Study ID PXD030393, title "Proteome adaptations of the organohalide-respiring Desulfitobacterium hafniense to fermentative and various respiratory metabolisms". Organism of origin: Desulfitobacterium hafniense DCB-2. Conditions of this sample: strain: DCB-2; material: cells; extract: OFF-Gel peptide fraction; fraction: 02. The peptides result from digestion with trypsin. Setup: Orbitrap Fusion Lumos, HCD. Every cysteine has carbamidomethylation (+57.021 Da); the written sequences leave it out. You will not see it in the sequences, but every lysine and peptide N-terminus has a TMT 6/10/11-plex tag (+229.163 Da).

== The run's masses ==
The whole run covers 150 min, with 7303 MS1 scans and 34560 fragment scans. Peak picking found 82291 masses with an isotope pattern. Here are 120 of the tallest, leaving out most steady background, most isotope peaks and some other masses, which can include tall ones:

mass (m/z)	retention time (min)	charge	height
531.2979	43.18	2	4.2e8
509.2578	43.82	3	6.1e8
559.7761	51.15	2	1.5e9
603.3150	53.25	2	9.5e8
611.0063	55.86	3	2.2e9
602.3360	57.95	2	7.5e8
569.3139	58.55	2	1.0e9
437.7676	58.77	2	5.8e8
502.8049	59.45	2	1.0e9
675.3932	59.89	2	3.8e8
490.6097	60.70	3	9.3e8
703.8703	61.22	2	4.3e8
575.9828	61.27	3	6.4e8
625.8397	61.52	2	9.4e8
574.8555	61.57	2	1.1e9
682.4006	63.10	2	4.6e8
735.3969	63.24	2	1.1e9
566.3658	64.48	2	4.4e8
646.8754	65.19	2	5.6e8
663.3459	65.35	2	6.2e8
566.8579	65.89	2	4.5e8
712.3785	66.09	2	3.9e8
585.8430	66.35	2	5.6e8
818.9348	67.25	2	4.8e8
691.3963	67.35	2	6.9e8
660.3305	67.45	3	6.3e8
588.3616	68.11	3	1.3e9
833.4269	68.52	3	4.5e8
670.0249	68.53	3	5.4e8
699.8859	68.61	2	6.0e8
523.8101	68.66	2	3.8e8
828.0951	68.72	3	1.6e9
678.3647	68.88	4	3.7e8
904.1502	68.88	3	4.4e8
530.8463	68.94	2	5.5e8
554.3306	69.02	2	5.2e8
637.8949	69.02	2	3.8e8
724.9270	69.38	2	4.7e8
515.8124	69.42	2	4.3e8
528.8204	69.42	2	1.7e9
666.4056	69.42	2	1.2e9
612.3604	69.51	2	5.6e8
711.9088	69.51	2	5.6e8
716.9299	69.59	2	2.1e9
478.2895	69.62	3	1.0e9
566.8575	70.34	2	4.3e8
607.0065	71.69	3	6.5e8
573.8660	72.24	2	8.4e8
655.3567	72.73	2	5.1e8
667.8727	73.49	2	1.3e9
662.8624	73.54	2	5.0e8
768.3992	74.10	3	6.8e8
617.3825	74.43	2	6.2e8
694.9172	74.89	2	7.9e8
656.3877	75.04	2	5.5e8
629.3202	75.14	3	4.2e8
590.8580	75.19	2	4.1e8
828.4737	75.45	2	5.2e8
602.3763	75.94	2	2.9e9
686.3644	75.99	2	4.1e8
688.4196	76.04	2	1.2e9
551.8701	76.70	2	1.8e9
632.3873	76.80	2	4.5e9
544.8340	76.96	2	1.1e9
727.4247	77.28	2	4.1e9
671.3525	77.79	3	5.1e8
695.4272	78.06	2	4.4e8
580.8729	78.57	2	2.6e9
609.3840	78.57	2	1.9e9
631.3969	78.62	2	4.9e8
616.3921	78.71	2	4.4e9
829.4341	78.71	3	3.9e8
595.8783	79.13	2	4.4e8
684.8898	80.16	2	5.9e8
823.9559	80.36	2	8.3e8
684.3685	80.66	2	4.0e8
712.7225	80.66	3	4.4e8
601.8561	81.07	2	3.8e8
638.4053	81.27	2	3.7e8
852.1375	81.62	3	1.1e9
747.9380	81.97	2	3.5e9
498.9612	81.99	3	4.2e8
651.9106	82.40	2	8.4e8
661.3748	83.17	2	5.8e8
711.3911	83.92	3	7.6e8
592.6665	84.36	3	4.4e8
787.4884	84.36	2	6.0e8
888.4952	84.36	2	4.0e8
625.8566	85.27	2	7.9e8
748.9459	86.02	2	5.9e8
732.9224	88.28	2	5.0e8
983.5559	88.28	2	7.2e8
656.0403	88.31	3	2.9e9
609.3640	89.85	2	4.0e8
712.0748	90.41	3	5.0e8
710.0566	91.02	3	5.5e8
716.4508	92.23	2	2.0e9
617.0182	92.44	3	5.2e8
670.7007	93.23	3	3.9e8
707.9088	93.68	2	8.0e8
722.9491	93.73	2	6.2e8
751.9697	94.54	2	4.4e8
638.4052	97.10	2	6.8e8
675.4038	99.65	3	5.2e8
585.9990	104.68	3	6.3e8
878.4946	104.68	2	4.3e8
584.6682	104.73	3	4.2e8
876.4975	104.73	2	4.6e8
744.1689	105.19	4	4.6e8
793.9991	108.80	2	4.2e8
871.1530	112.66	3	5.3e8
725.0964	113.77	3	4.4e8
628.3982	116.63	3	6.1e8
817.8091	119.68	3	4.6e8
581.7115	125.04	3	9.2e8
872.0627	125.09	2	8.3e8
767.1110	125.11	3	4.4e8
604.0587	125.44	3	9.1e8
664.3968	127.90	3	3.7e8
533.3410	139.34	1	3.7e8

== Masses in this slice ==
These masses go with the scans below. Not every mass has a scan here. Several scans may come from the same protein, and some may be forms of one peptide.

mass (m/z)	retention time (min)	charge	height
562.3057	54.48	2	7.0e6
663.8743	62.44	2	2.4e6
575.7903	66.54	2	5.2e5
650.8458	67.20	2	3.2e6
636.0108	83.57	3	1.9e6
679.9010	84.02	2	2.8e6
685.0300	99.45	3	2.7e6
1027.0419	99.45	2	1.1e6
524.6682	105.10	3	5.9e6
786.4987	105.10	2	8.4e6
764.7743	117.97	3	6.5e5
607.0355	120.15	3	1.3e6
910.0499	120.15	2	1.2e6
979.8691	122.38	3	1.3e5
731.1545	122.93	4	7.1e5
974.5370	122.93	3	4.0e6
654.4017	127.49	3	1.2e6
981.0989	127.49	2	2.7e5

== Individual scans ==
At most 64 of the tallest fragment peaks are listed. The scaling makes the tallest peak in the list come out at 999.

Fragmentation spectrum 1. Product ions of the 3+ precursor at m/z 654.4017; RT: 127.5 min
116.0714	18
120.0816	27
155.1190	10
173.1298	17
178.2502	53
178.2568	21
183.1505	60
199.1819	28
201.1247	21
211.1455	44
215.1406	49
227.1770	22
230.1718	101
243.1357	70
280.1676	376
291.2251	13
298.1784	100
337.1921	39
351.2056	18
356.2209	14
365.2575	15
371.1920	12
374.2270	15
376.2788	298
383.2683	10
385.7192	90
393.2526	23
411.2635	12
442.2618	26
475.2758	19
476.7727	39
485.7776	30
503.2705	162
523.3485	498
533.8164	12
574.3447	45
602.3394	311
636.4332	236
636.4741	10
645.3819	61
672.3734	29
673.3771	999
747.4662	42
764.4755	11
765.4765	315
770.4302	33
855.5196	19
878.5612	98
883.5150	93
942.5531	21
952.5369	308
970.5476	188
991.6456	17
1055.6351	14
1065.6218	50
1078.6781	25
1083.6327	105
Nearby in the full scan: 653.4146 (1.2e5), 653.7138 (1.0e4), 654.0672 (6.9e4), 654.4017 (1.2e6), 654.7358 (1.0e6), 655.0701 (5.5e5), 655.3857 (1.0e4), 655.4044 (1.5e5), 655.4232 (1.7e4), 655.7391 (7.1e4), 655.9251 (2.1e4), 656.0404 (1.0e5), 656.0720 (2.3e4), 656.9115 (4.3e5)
Suggested sequence: GSEVAPLSLIELFK
Probability: 99%
Protein: Aldehyde Dehydrogenase (Dhaf_2634, B8FW48)
Matched peaks: b5 at 673.3771; y2 at 523.3485; internal PLS-H2O at 280.1676; y4 at 765.4765; b4 at 602.3394; b8-H2O at 952.5369; y1 at 376.2788; y3 at 636.4332; b8 at 970.5476; b3 at 503.2705; b9 at 1083.6327; intact tag at 230.1718; internal PLS at 298.1784; y5 at 878.5612; b7 at 883.5150; internal IE at 243.1357; a5 at 645.3819; internal PL-CO at 183.1505; b9-H2O at 1065.6218; internal IE-CO at 215.1406; a4 at 574.3447; internal PL at 211.1455; y4-H2O at 747.4662; b6 at 770.4302; internal LI-CO at 199.1819; immonium F at 120.0816; y7 at 1078.6781; internal LI at 227.1770; internal LS at 201.1247; a8 at 942.5531; a7 at 855.5196; a3 at 475.2758; y6 at 991.6456; internal LS-CO at 173.1298; b2 at 374.2270; a9 at 1055.6351; internal LIE at 356.2209; internal PLSL at 411.2635

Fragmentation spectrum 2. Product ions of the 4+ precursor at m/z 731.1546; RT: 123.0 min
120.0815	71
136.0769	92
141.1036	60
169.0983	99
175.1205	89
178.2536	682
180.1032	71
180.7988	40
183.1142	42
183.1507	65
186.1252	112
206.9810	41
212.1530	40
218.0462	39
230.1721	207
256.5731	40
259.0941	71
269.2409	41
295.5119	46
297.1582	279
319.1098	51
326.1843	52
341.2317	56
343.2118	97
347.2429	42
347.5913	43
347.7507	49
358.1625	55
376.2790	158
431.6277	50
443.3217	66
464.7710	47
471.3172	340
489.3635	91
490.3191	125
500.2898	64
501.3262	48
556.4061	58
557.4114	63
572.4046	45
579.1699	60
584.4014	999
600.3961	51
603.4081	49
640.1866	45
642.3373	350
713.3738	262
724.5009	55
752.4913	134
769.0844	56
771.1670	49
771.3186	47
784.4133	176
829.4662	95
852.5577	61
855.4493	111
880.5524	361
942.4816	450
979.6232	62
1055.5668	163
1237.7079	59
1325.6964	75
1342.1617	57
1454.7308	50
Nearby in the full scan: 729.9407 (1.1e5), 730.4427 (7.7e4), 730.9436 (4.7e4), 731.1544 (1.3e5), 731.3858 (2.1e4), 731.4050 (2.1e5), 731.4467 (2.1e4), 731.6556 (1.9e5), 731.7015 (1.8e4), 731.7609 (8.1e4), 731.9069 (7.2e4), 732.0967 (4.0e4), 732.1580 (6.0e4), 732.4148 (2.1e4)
Suggested sequence: AGILPAQVEEVIM[Oxidation]GNVLSAAAGQNPAR
Probability: 99%
Protein: Acetyl-CoA acetyltransferase (Dhaf_2857, B8FXG1)
Matched peaks: b4 at 584.4014; y10 at 942.4816; b7 at 880.5524; y6 at 642.3373; b3 at 471.3172; internal PAQ at 297.1582; y7 at 713.3738; intact tag at 230.1721; y8 at 784.4133; y11 at 1055.5668; b6 at 752.4913; y9 at 855.4493; internal PA at 169.0983; y3 at 343.2118; y1 at 175.1205; y14 at 1325.6964; internal EE at 259.0941; a3 at 443.3217; b8 at 979.6232; a7 at 852.5577; internal PA-CO at 141.1036; b10 at 1237.7079; a4 at 556.4061; internal VEE at 358.1625; a6 at 724.5009; y3-NH3 at 326.1843; internal M[Oxidation]GN at 319.1098; y15-H2O at 1454.7308

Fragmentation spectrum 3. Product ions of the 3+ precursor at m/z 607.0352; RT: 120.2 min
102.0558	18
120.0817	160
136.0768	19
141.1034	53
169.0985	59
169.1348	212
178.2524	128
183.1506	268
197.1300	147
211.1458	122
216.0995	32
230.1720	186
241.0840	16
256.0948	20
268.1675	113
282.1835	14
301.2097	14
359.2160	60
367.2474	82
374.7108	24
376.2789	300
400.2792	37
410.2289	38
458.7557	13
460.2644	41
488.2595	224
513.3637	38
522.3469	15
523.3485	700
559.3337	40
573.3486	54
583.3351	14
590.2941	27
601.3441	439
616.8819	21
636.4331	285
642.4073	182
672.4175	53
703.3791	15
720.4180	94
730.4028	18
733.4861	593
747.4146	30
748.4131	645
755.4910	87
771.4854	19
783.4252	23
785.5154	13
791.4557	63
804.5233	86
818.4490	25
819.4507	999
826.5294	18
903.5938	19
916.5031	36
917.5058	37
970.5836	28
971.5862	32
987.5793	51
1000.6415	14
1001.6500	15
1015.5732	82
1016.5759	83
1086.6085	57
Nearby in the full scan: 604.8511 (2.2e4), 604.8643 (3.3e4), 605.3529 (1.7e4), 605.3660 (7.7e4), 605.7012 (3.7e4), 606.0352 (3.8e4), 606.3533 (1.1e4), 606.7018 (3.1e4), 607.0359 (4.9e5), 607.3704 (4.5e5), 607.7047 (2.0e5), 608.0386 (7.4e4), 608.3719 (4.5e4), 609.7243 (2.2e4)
Suggested sequence: EELFAPVAPLFK
Probability: 99%
Protein: Aldehyde Dehydrogenase (Dhaf_2634, B8FW48)
Matched peaks: b5 at 819.4507; y2 at 523.3485; b4 at 748.4131; y4 at 733.4861; b3 at 601.3441; y1 at 376.2789; y3 at 636.4331; internal PL-CO at 183.1506; b2 at 488.2595; internal PV-CO at 169.1348; intact tag at 230.1720; immonium F at 120.0817; internal PV at 197.1300; internal PL at 211.1458; internal APV at 268.1675; a4 at 720.4180; y5 at 804.5233; b7+i at 1016.5759; y4²⁺ at 367.2474; b7 at 1015.5732; a5 at 791.4557; b1 at 359.2160; internal AP at 169.0985; b8 at 1086.6085; a3 at 573.3486; internal AP-CO at 141.1034; a7 at 987.5793; a2 at 460.2644; b6+i at 917.5058; b6 at 916.5031; y6 at 903.5938; immonium E at 102.0558; b4-H2O at 730.4028; y7+i at 1001.6500; internal APL at 282.1835; b3-H2O at 583.3351; y7 at 1000.6415

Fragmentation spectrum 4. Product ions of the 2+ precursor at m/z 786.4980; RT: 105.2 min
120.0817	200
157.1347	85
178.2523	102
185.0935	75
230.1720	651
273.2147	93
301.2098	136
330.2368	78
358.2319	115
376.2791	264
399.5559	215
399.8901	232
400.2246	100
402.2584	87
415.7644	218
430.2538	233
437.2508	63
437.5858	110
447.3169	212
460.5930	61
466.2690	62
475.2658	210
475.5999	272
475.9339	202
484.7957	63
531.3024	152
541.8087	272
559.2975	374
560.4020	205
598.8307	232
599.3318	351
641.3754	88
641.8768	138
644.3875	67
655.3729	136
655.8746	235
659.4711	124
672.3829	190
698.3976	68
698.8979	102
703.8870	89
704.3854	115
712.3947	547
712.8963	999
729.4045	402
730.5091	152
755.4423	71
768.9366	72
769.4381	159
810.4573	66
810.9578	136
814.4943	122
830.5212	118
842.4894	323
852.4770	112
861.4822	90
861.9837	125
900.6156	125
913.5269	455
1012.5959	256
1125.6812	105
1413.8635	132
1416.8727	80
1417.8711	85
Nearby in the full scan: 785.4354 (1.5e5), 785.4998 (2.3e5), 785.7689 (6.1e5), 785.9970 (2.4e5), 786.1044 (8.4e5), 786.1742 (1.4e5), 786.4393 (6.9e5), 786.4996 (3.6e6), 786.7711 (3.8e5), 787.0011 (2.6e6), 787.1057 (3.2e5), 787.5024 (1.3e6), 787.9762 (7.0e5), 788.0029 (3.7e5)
Suggested sequence: AEELGLAVLAK
Probability: 99%
Protein: Acetyl-CoA acetyltransferase (Dhaf_2857, B8FXG1)
Matched peaks: intact tag at 230.1720; b7 at 913.5269; b5 at 729.4045; b3 at 559.2975; b6 at 842.4894; y1 at 376.2791; b8 at 1012.5959; b2 at 430.2538; y2 at 447.3169; y3 at 560.4020; b4 at 672.3829; y5 at 730.5091; a3 at 531.3024; b1 at 301.2098; y7 at 900.6156; y4 at 659.4711; a6 at 814.4943; b9 at 1125.6812; a1 at 273.2147; a2 at 402.2584; a4 at 644.3875

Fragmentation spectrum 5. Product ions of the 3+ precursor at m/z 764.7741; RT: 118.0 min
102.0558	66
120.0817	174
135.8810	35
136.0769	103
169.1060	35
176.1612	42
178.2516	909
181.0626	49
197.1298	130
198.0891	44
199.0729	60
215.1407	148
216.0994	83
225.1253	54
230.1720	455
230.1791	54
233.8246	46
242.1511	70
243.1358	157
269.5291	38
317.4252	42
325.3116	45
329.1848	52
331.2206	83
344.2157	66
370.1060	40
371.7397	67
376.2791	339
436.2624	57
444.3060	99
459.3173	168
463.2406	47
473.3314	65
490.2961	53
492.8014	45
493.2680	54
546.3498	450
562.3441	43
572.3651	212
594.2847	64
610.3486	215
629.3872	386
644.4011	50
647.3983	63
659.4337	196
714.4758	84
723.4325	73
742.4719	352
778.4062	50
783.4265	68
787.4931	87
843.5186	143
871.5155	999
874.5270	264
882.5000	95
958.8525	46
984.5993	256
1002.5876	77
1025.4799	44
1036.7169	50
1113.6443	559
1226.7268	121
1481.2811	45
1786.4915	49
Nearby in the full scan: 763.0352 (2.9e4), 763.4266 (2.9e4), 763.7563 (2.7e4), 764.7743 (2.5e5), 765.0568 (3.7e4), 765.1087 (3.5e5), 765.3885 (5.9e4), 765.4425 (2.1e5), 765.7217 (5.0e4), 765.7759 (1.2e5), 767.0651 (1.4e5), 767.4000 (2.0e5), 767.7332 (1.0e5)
Suggested sequence: TIQGLEIELQSQLSM[Oxidation]K
Probability: 50%
Also possible: TLQGLEIELQSQLSM[Oxidation]K, 50%
These differ only by I and L, which have the same mass.
Matched peaks, assuming the first: b6 at 871.5155; b8 at 1113.6443; intact tag at 230.1720; y3-CH4SO at 546.3498; b4 at 629.3872; b5 at 742.4719; y1 at 376.2791; y6-CH4SO at 874.5270; b7 at 984.5993; y3 at 610.3486; b3 at 572.3651; y4-CH4SO at 659.4337; y2-CH4SO at 459.3173; internal LE at 243.1358; internal LE-CO at 215.1407; a6 at 843.5186; b9 at 1226.7268; b2 at 444.3060; y5-CH4SO at 787.4931; a5 at 714.4758; internal QS at 216.0994; b1 at 331.2206; y7-CH4SO at 1002.5876; y4 at 723.4325; internal IQ at 242.1511; immonium E at 102.0558; internal LE-H2O at 225.1253; internal LQS at 329.1848; internal QS-H2O at 198.0891

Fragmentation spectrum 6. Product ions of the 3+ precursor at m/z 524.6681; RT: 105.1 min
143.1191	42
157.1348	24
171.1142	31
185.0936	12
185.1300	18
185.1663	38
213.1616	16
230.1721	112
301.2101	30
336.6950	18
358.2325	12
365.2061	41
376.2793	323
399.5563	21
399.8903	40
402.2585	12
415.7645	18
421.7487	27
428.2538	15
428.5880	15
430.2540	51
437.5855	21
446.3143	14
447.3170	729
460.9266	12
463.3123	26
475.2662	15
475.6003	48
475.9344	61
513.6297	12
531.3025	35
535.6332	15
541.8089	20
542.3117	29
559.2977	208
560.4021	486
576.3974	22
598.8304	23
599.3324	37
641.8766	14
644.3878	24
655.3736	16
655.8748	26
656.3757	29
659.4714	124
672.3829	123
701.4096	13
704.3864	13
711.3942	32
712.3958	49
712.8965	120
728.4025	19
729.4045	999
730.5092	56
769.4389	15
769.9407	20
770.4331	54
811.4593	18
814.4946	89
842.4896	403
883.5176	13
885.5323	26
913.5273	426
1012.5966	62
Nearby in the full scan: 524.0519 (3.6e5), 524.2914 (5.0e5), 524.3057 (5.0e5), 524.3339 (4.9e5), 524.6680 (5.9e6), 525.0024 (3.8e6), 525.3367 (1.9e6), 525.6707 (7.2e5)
Same neutral mass as scan 4, at another charge and at about the same time. The peaks in common include scan 4's b6, b7, b8, y1, y2, y3, y4 and y5.
Suggested sequence: AEELGLAVLAK
Probability: 99%
Protein: Acetyl-CoA acetyltransferase (Dhaf_2857, B8FXG1)
Matched peaks: b5 at 729.4045; y2 at 447.3170; y3 at 560.4021; b7 at 913.5273; b6 at 842.4896; y1 at 376.2793; b3 at 559.2977; y4 at 659.4714; b4 at 672.3829; intact tag at 230.1721; a6 at 814.4946; b8 at 1012.5966; y5 at 730.5092; b2 at 430.2540; internal LG-CO at 143.1191; internal VL-CO at 185.1663; a3 at 531.3025; b5-H2O at 711.3942; internal LG at 171.1142; b1 at 301.2101; a7 at 885.5323; a4 at 644.3878; internal LA-CO at 157.1348; internal LA at 185.1300; internal VL at 213.1616; a5 at 701.4096; a2 at 402.2585

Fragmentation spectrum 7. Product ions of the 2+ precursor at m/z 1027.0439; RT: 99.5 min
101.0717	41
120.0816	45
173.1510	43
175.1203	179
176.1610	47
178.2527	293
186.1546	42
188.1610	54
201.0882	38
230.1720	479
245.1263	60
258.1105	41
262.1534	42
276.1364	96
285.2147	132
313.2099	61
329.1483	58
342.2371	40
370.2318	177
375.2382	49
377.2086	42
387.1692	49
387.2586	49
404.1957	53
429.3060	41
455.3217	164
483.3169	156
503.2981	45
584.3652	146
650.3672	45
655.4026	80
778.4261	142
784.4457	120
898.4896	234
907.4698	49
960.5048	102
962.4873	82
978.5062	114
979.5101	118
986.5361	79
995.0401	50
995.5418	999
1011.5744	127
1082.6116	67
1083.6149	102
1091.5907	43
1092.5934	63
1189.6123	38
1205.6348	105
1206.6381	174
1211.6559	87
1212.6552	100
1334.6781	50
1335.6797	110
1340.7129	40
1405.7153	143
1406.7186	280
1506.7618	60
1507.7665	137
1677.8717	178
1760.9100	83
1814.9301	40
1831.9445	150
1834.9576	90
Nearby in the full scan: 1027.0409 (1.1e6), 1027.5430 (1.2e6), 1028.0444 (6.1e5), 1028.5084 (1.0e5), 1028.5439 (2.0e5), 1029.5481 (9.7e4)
Suggested sequence: M[Oxidation]GLTAENIAEQFQISR
Probability: 99%
Protein: Acetyl-CoA acetyltransferase (Dhaf_2857, B8FXG1)
Matched peaks: intact tag at 230.1720; b7-CH4SO at 898.4896; y1 at 175.1203; b2-CH4SO at 370.2318; b3-CH4SO at 483.3169; b4-CH4SO at 584.3652; y12 at 1405.7153; y6 at 778.4261; b8-CH4SO at 1011.5744; b6-CH4SO at 784.4457; y8+i at 979.5101; y8 at 978.5062; y10 at 1205.6348; y8-H2O at 960.5048; b10-CH4SO+i at 1212.6552; b10-CH4SO at 1211.6559; b7 at 962.4873; b5-CH4SO at 655.4026; b9-CH4SO at 1082.6116; y13 at 1506.7618; y2-NH3 at 245.1263; y11 at 1334.6781; parent-CH4SO²⁺ at 995.0401; y3 at 375.2382; y7 at 907.4698; y5 at 650.3672; immonium F at 120.0816; y4 at 503.2981; y9 at 1091.5907; y2 at 262.1534; b1 at 377.2086; immonium Q at 101.0717

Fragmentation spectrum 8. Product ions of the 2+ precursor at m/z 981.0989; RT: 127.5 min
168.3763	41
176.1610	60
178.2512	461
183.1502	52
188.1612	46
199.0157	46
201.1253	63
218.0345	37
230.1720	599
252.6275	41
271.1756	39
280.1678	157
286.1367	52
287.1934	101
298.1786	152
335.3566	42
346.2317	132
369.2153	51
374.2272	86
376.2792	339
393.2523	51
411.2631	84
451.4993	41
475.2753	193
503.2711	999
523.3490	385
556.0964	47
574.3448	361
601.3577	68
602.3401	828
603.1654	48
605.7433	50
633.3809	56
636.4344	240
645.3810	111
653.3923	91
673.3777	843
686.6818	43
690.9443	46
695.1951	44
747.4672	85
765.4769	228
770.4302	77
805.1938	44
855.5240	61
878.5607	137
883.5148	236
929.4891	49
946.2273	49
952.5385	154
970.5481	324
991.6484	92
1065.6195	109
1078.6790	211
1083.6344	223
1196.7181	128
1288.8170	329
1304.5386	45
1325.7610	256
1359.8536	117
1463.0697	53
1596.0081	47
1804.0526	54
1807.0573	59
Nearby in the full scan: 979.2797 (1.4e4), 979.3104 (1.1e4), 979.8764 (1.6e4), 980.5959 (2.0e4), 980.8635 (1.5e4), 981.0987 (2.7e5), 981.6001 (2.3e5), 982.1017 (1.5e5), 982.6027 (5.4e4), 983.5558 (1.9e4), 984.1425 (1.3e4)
Same neutral mass as scan 1, in a different charge state and at about the same time. Recurring here: that scan's b9, y1, y2, y3, y4, y5, y6 and y7.
Suggested sequence: GSEVAPLSLIELFK
Probability: 99%
Protein: Aldehyde Dehydrogenase (Dhaf_2634, B8FW48)
Matched peaks: b3 at 503.2711; b5 at 673.3777; b4 at 602.3401; intact tag at 230.1720; y2 at 523.3490; a4 at 574.3448; y1 at 376.2792; y9 at 1288.8170; b8 at 970.5481; b11 at 1325.7610; y3 at 636.4344; b7 at 883.5148; y4 at 765.4769; b9 at 1083.6344; y7 at 1078.6790; a3 at 475.2753; internal PLS-H2O at 280.1678; b8-H2O at 952.5385; internal PLS at 298.1786; y5 at 878.5607; a2 at 346.2317; b10 at 1196.7181; y10 at 1359.8536; a5 at 645.3810; b9-H2O at 1065.6195; b1 at 287.1934; y6 at 991.6484; internal PLSLIE at 653.3923; b2 at 374.2272; y4-H2O at 747.4672; internal PLSL at 411.2631; b6 at 770.4302; internal LS at 201.1253; a7 at 855.5240; internal APLS at 369.2153

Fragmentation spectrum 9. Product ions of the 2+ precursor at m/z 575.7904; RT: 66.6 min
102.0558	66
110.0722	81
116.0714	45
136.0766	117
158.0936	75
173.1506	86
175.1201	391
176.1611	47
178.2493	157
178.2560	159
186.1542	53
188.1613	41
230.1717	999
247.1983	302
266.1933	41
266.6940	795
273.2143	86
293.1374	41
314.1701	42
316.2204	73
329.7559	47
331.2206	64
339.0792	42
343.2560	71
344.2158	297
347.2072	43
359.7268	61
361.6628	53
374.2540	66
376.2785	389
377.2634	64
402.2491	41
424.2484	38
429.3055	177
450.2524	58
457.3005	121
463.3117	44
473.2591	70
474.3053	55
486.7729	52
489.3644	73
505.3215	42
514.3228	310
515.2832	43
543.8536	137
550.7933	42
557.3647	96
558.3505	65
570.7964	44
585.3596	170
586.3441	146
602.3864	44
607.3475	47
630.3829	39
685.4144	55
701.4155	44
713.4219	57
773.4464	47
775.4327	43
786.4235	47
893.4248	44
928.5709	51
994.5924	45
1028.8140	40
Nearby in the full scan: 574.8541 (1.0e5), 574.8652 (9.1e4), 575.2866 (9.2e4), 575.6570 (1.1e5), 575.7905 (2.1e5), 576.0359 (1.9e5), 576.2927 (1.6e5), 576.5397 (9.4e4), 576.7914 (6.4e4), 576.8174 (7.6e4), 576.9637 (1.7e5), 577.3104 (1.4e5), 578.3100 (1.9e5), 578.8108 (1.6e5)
Suggested sequence: unidentified

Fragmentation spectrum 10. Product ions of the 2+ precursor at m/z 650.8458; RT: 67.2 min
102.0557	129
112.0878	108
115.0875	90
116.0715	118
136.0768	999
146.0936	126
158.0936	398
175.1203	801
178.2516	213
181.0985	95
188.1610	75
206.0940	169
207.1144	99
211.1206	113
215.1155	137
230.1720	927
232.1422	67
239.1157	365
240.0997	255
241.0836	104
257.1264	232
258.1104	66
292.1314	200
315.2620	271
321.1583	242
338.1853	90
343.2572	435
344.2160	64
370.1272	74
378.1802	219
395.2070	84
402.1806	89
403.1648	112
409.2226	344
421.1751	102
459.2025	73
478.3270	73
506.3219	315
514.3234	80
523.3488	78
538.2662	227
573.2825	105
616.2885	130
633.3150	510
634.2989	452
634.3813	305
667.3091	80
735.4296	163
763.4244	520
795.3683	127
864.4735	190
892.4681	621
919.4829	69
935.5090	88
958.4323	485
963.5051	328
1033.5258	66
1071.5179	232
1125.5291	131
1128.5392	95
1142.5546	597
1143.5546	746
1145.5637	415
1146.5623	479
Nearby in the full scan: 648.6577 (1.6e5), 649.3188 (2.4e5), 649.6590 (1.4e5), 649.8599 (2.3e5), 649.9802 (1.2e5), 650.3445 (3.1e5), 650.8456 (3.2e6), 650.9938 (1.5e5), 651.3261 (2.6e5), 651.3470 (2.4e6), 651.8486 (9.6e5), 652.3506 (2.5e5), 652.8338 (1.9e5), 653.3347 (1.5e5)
Suggested sequence: LYQEEAYR
Probability: 99%
Protein: 3'-phosphate/5'-hydroxy nucleic acid ligase (Dhaf_2546, B8FV64)
Matched peaks: immonium Y at 136.0768; intact tag at 230.1720; y1 at 175.1203; b5 at 892.4681; b4 at 763.4244; y7 at 958.4323; b1 at 343.2572; y1-NH3 at 158.0936; y3 at 409.2226; b6 at 963.5051; b2 at 506.3219; b3 at 634.3813; a1 at 315.2620; internal QE-H2O at 240.0997; y2-NH3 at 321.1583; y4 at 538.2662; internal YQ at 292.1314; a5 at 864.4735; a4 at 735.4296; immonium E at 102.0557; y6 at 795.3683; internal YQE-H2O at 403.1648; immonium R-NH3 at 112.0878; internal YQE at 421.1751; y2 at 338.1853; a6 at 935.5090; y5 at 667.3091; a2 at 478.3270; internal QE at 258.1104

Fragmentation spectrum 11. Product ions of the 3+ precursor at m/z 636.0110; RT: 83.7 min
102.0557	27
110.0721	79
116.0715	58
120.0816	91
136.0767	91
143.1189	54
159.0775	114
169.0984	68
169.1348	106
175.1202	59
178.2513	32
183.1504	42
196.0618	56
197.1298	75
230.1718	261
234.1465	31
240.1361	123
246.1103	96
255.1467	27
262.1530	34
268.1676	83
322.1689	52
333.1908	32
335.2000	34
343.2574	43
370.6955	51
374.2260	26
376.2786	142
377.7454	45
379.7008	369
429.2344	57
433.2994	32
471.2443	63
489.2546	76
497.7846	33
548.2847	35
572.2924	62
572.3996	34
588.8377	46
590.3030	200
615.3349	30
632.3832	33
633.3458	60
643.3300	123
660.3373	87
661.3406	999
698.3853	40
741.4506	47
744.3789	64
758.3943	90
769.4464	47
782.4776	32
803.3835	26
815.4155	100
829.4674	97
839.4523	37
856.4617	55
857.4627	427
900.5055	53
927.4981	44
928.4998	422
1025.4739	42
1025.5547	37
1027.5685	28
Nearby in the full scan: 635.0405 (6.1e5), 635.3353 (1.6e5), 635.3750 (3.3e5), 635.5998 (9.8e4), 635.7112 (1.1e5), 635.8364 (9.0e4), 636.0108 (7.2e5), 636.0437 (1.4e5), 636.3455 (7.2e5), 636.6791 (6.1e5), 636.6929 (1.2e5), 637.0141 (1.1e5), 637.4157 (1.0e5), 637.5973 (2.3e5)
Suggested sequence: RGEPLVFSQDEFPR
Probability: 90%
Protein: Acetyl-CoA acetyltransferase (Dhaf_2857, B8FXG1)
Matched peaks: intact tag at 230.1718; immonium F at 120.0816; y1 at 175.1202; y8 at 1025.4739; y4 at 548.2847; b4²⁺ at 335.2000; b5 at 782.4776; immonium E at 102.0557; y2-NH3 at 255.1467

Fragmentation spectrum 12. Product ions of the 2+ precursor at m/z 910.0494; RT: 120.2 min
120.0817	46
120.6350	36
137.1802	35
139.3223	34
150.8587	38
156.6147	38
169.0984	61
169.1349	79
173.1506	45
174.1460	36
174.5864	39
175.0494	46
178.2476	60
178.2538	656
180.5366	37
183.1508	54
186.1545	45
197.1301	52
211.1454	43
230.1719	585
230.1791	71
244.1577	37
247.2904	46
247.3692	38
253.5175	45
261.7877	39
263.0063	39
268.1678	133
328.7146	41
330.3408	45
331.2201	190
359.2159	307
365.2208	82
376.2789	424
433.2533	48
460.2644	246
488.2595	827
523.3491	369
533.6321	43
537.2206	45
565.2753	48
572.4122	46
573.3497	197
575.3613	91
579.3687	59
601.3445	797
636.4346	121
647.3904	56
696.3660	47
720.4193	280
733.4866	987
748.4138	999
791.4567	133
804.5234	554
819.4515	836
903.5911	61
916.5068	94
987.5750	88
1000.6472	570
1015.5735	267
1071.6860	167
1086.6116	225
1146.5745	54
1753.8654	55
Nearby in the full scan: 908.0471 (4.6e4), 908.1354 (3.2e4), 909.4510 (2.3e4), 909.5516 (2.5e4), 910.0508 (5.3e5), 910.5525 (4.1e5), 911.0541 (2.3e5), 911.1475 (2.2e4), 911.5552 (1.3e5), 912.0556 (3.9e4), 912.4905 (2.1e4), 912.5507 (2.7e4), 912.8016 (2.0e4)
The same neutral mass as scan 3, at another charge and at about the same time. The peaks in common include that scan's b8, y1, y2, y3, y4, y5, y6 and y7.
Suggested sequence: EELFAPVAPLFK
Probability: 99%
Protein: Aldehyde Dehydrogenase (Dhaf_2634, B8FW48)
Matched peaks: b4 at 748.4138; y4 at 733.4866; b5 at 819.4515; b2 at 488.2595; b3 at 601.3445; intact tag at 230.1719; y7 at 1000.6472; y5 at 804.5234; y1 at 376.2789; y2 at 523.3491; b1 at 359.2159; a4 at 720.4193; b7 at 1015.5735; a2 at 460.2644; b8 at 1086.6116; a3 at 573.3497; a1 at 331.2201; y8 at 1071.6860; internal APV at 268.1678; a5 at 791.4567; y3 at 636.4346; b6 at 916.5068; a7 at 987.5750; internal PVAP at 365.2208; internal PV-CO at 169.1349; internal AP at 169.0984; y6 at 903.5911; internal PL-CO at 183.1508; internal PV at 197.1301; immonium F at 120.0817; internal PL at 211.1454

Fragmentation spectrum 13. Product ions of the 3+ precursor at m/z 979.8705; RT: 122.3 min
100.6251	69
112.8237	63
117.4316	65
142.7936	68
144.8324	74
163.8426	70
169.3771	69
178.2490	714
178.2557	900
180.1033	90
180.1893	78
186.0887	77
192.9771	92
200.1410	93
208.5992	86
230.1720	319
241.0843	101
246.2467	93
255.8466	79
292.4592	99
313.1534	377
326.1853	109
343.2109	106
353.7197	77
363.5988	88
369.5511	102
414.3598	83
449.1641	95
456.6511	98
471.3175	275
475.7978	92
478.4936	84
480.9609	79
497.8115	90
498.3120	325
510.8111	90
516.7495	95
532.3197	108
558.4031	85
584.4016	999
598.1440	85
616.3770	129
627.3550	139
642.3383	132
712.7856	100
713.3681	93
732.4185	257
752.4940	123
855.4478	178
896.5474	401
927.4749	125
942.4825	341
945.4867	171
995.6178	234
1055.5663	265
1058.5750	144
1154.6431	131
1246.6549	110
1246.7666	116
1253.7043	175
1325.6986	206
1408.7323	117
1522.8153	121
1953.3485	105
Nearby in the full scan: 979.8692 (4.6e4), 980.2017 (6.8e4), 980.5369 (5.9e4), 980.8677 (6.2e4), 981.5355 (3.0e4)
Suggested sequence: AGILP[Oxidation]AQVEEVIM[Oxidation]GNVLSAAAGQNPAR
Probability: 25%
Protein: Acetyl-CoA acetyltransferase (Dhaf_2857, B8FXG1), if the peptide is right
Matched peaks: b4 at 584.4016; b7 at 896.5474; internal P[Oxidation]AQ at 313.1534; y10 at 942.4825; intact tag at 230.1720; b3 at 471.3175; y11 at 1055.5663; b8 at 995.6178; y14 at 1325.6986; y9 at 855.4478; b10 at 1253.7043; y6 at 642.3383; y12 at 1154.6431; y15-CH4SO at 1408.7323; y3-NH3 at 326.1853; y3 at 343.2109; y7 at 713.3681

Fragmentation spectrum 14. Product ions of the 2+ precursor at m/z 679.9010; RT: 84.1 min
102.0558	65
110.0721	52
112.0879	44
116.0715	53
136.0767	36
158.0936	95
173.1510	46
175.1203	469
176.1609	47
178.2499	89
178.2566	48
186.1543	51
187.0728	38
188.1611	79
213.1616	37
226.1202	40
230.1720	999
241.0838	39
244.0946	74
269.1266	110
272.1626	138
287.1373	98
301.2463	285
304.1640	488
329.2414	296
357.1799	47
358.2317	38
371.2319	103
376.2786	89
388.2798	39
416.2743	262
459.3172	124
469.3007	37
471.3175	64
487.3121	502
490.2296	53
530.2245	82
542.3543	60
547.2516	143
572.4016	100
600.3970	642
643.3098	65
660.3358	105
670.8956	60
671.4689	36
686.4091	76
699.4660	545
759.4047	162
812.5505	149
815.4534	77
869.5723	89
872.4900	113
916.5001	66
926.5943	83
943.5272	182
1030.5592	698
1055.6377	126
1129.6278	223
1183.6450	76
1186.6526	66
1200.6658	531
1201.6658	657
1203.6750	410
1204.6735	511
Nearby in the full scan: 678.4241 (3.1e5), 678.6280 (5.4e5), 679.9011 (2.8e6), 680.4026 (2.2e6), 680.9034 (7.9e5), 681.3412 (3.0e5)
Suggested sequence: VSAIVLGGEER
Probability: 99%
Protein: 2-C-methyl-D-erythritol 4-phosphate cytidylyltransferase (ispD, B8G1T8)
Matched peaks: intact tag at 230.1720; y10 at 1030.5592; b4 at 600.3970; b5 at 699.4660; b3 at 487.3121; y2 at 304.1640; y1 at 175.1203; b1 at 329.2414; a1 at 301.2463; b2 at 416.2743; y9 at 943.5272; y7 at 759.4047; b6 at 812.5505; y5 at 547.2516; internal SAI at 272.1626; b9 at 1055.6377; a3 at 459.3172; y8 at 872.4900; y6 at 660.3358; internal SAIV at 371.2319; a4 at 572.4016; y2-NH3 at 287.1373; y1-NH3 at 158.0936; b7 at 869.5723; b8 at 926.5943; y5-NH3 at 530.2245; internal GGE at 244.0946; y6-NH3 at 643.3098; immonium E at 102.0558; parent-H2O²⁺ at 670.8956; y4 at 490.2296; internal LGGE at 357.1799; immonium R-NH3 at 112.0879; a2 at 388.2798; internal GE at 187.0728; internal IV at 213.1616; b3-H2O at 469.3007; a5 at 671.4689

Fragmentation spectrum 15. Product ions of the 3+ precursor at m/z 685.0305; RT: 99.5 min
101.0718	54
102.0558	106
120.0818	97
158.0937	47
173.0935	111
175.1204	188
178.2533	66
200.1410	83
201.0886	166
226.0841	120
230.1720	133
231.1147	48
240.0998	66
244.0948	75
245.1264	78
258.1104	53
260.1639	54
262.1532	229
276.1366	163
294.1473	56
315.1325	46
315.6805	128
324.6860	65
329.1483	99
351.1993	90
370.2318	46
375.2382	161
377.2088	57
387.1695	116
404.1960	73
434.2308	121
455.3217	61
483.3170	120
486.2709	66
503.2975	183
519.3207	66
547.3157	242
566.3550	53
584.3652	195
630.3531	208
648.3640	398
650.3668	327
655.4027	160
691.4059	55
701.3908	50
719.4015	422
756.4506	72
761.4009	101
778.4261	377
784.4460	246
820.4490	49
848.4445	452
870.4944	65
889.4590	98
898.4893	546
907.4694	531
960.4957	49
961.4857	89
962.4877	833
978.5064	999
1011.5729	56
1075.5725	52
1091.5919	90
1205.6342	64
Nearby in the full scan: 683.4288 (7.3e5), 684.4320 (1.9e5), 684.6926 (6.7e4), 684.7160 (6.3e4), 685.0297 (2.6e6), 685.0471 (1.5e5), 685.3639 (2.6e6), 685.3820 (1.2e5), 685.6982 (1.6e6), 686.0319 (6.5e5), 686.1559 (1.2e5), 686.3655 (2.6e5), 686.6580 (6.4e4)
Same neutral mass as scan 7, at another charge and at about the same time. The peaks in common include scan 7's y3, y4, y5, y6, y7, y8, y9 and y10.
Suggested sequence: M[Oxidation]GLTAENIAEQFQISR
Probability: 99%
Protein: Acetyl-CoA acetyltransferase (Dhaf_2857, B8FXG1)
Matched peaks: y8 at 978.5064; b7 at 962.4877; b7-CH4SO at 898.4893; y7 at 907.4694; b6 at 848.4445; b5 at 719.4015; b4 at 648.3640; y6 at 778.4261; y5 at 650.3668; b6-CH4SO at 784.4460; b3 at 547.3157; y2 at 262.1532; b4-H2O at 630.3531; b4-CH4SO at 584.3652; y1 at 175.1204; y4 at 503.2975; internal AE at 201.0886; internal QF at 276.1366; y3 at 375.2382; b5-CH4SO at 655.4027; intact tag at 230.1720; b2 at 434.2308; internal EN-H2O at 226.0841; b3-CH4SO at 483.3170; internal TA at 173.0935; immonium E at 102.0558; y6-NH3 at 761.4009; internal AEQ at 329.1483; y7-H2O at 889.4590; immonium F at 120.0818; y9 at 1091.5919; y8-NH3 at 961.4857; y2-NH3 at 245.1264; internal EN at 244.0948; internal QFQ at 404.1960; internal EQ-H2O at 240.0998; y4-NH3 at 486.2709; a3 at 519.3207; y10 at 1205.6342; b1 at 377.2088; b8-CH4SO at 1011.5729; a5 at 691.4059; immonium Q at 101.0718; internal EQ at 258.1104; b8 at 1075.5725; b5-H2O at 701.3908; y8-H2O at 960.4957; a6 at 820.4490; y1-NH3 at 158.0937; internal AEN at 315.1325; b2-CH4SO at 370.2318

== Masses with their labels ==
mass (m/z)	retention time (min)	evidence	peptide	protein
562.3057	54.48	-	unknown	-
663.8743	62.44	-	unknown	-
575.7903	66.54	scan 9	unknown	-
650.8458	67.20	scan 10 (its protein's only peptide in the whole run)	LYQEEAYR	3'-phosphate/5'-hydroxy nucleic acid ligase (B8FV64) (rests on one peptide)
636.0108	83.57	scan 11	RGEPLVFSQDEFPR	Acetyl-CoA acetyltransferase (B8FXG1)
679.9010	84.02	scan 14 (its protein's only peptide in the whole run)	VSAIVLGGEER	ispD (rests on one peptide)
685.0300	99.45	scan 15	M[Oxidation]GLTAENIAEQFQISR	Acetyl-CoA acetyltransferase (B8FXG1)
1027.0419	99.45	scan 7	M[Oxidation]GLTAENIAEQFQISR	Acetyl-CoA acetyltransferase (B8FXG1)
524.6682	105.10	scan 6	AEELGLAVLAK	Acetyl-CoA acetyltransferase (B8FXG1)
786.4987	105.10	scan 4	AEELGLAVLAK	Acetyl-CoA acetyltransferase (B8FXG1)
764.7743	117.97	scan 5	TIQGLEIELQSQLSM[Oxidation]K (I or L uncertain)	-
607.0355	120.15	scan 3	EELFAPVAPLFK	Aldehyde Dehydrogenase (B8FW48)
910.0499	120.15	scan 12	EELFAPVAPLFK	Aldehyde Dehydrogenase (B8FW48)
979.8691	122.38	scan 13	AGILP[Oxidation]AQVEEVIM[Oxidation]GNVLSAAAGQNPAR (only a guess)	Acetyl-CoA acetyltransferase (B8FXG1), if the peptide is right
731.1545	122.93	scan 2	AGILPAQVEEVIM[Oxidation]GNVLSAAAGQNPAR	Acetyl-CoA acetyltransferase (B8FXG1)
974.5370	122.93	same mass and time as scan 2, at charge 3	AGILPAQVEEVIM[Oxidation]GNVLSAAAGQNPAR	Acetyl-CoA acetyltransferase (B8FXG1)
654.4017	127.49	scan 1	GSEVAPLSLIELFK	Aldehyde Dehydrogenase (B8FW48)
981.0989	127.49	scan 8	GSEVAPLSLIELFK	Aldehyde Dehydrogenase (B8FW48)

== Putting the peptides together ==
- Scans 1, 3, 8 and 12: 2 peptides of Aldehyde Dehydrogenase (Dhaf_2634, B8FW48). These scans cover residues 177-190 and 382-393 of its 479 residues.
- Scans 2, 4, 6, 7, 11 and 15: 4 peptides of Acetyl-CoA acetyltransferase (Dhaf_2857, B8FXG1). These scans cover residues 41-67, 157-172, 208-221 and 265-275 of its 392 residues. Scan 13 may belong here too.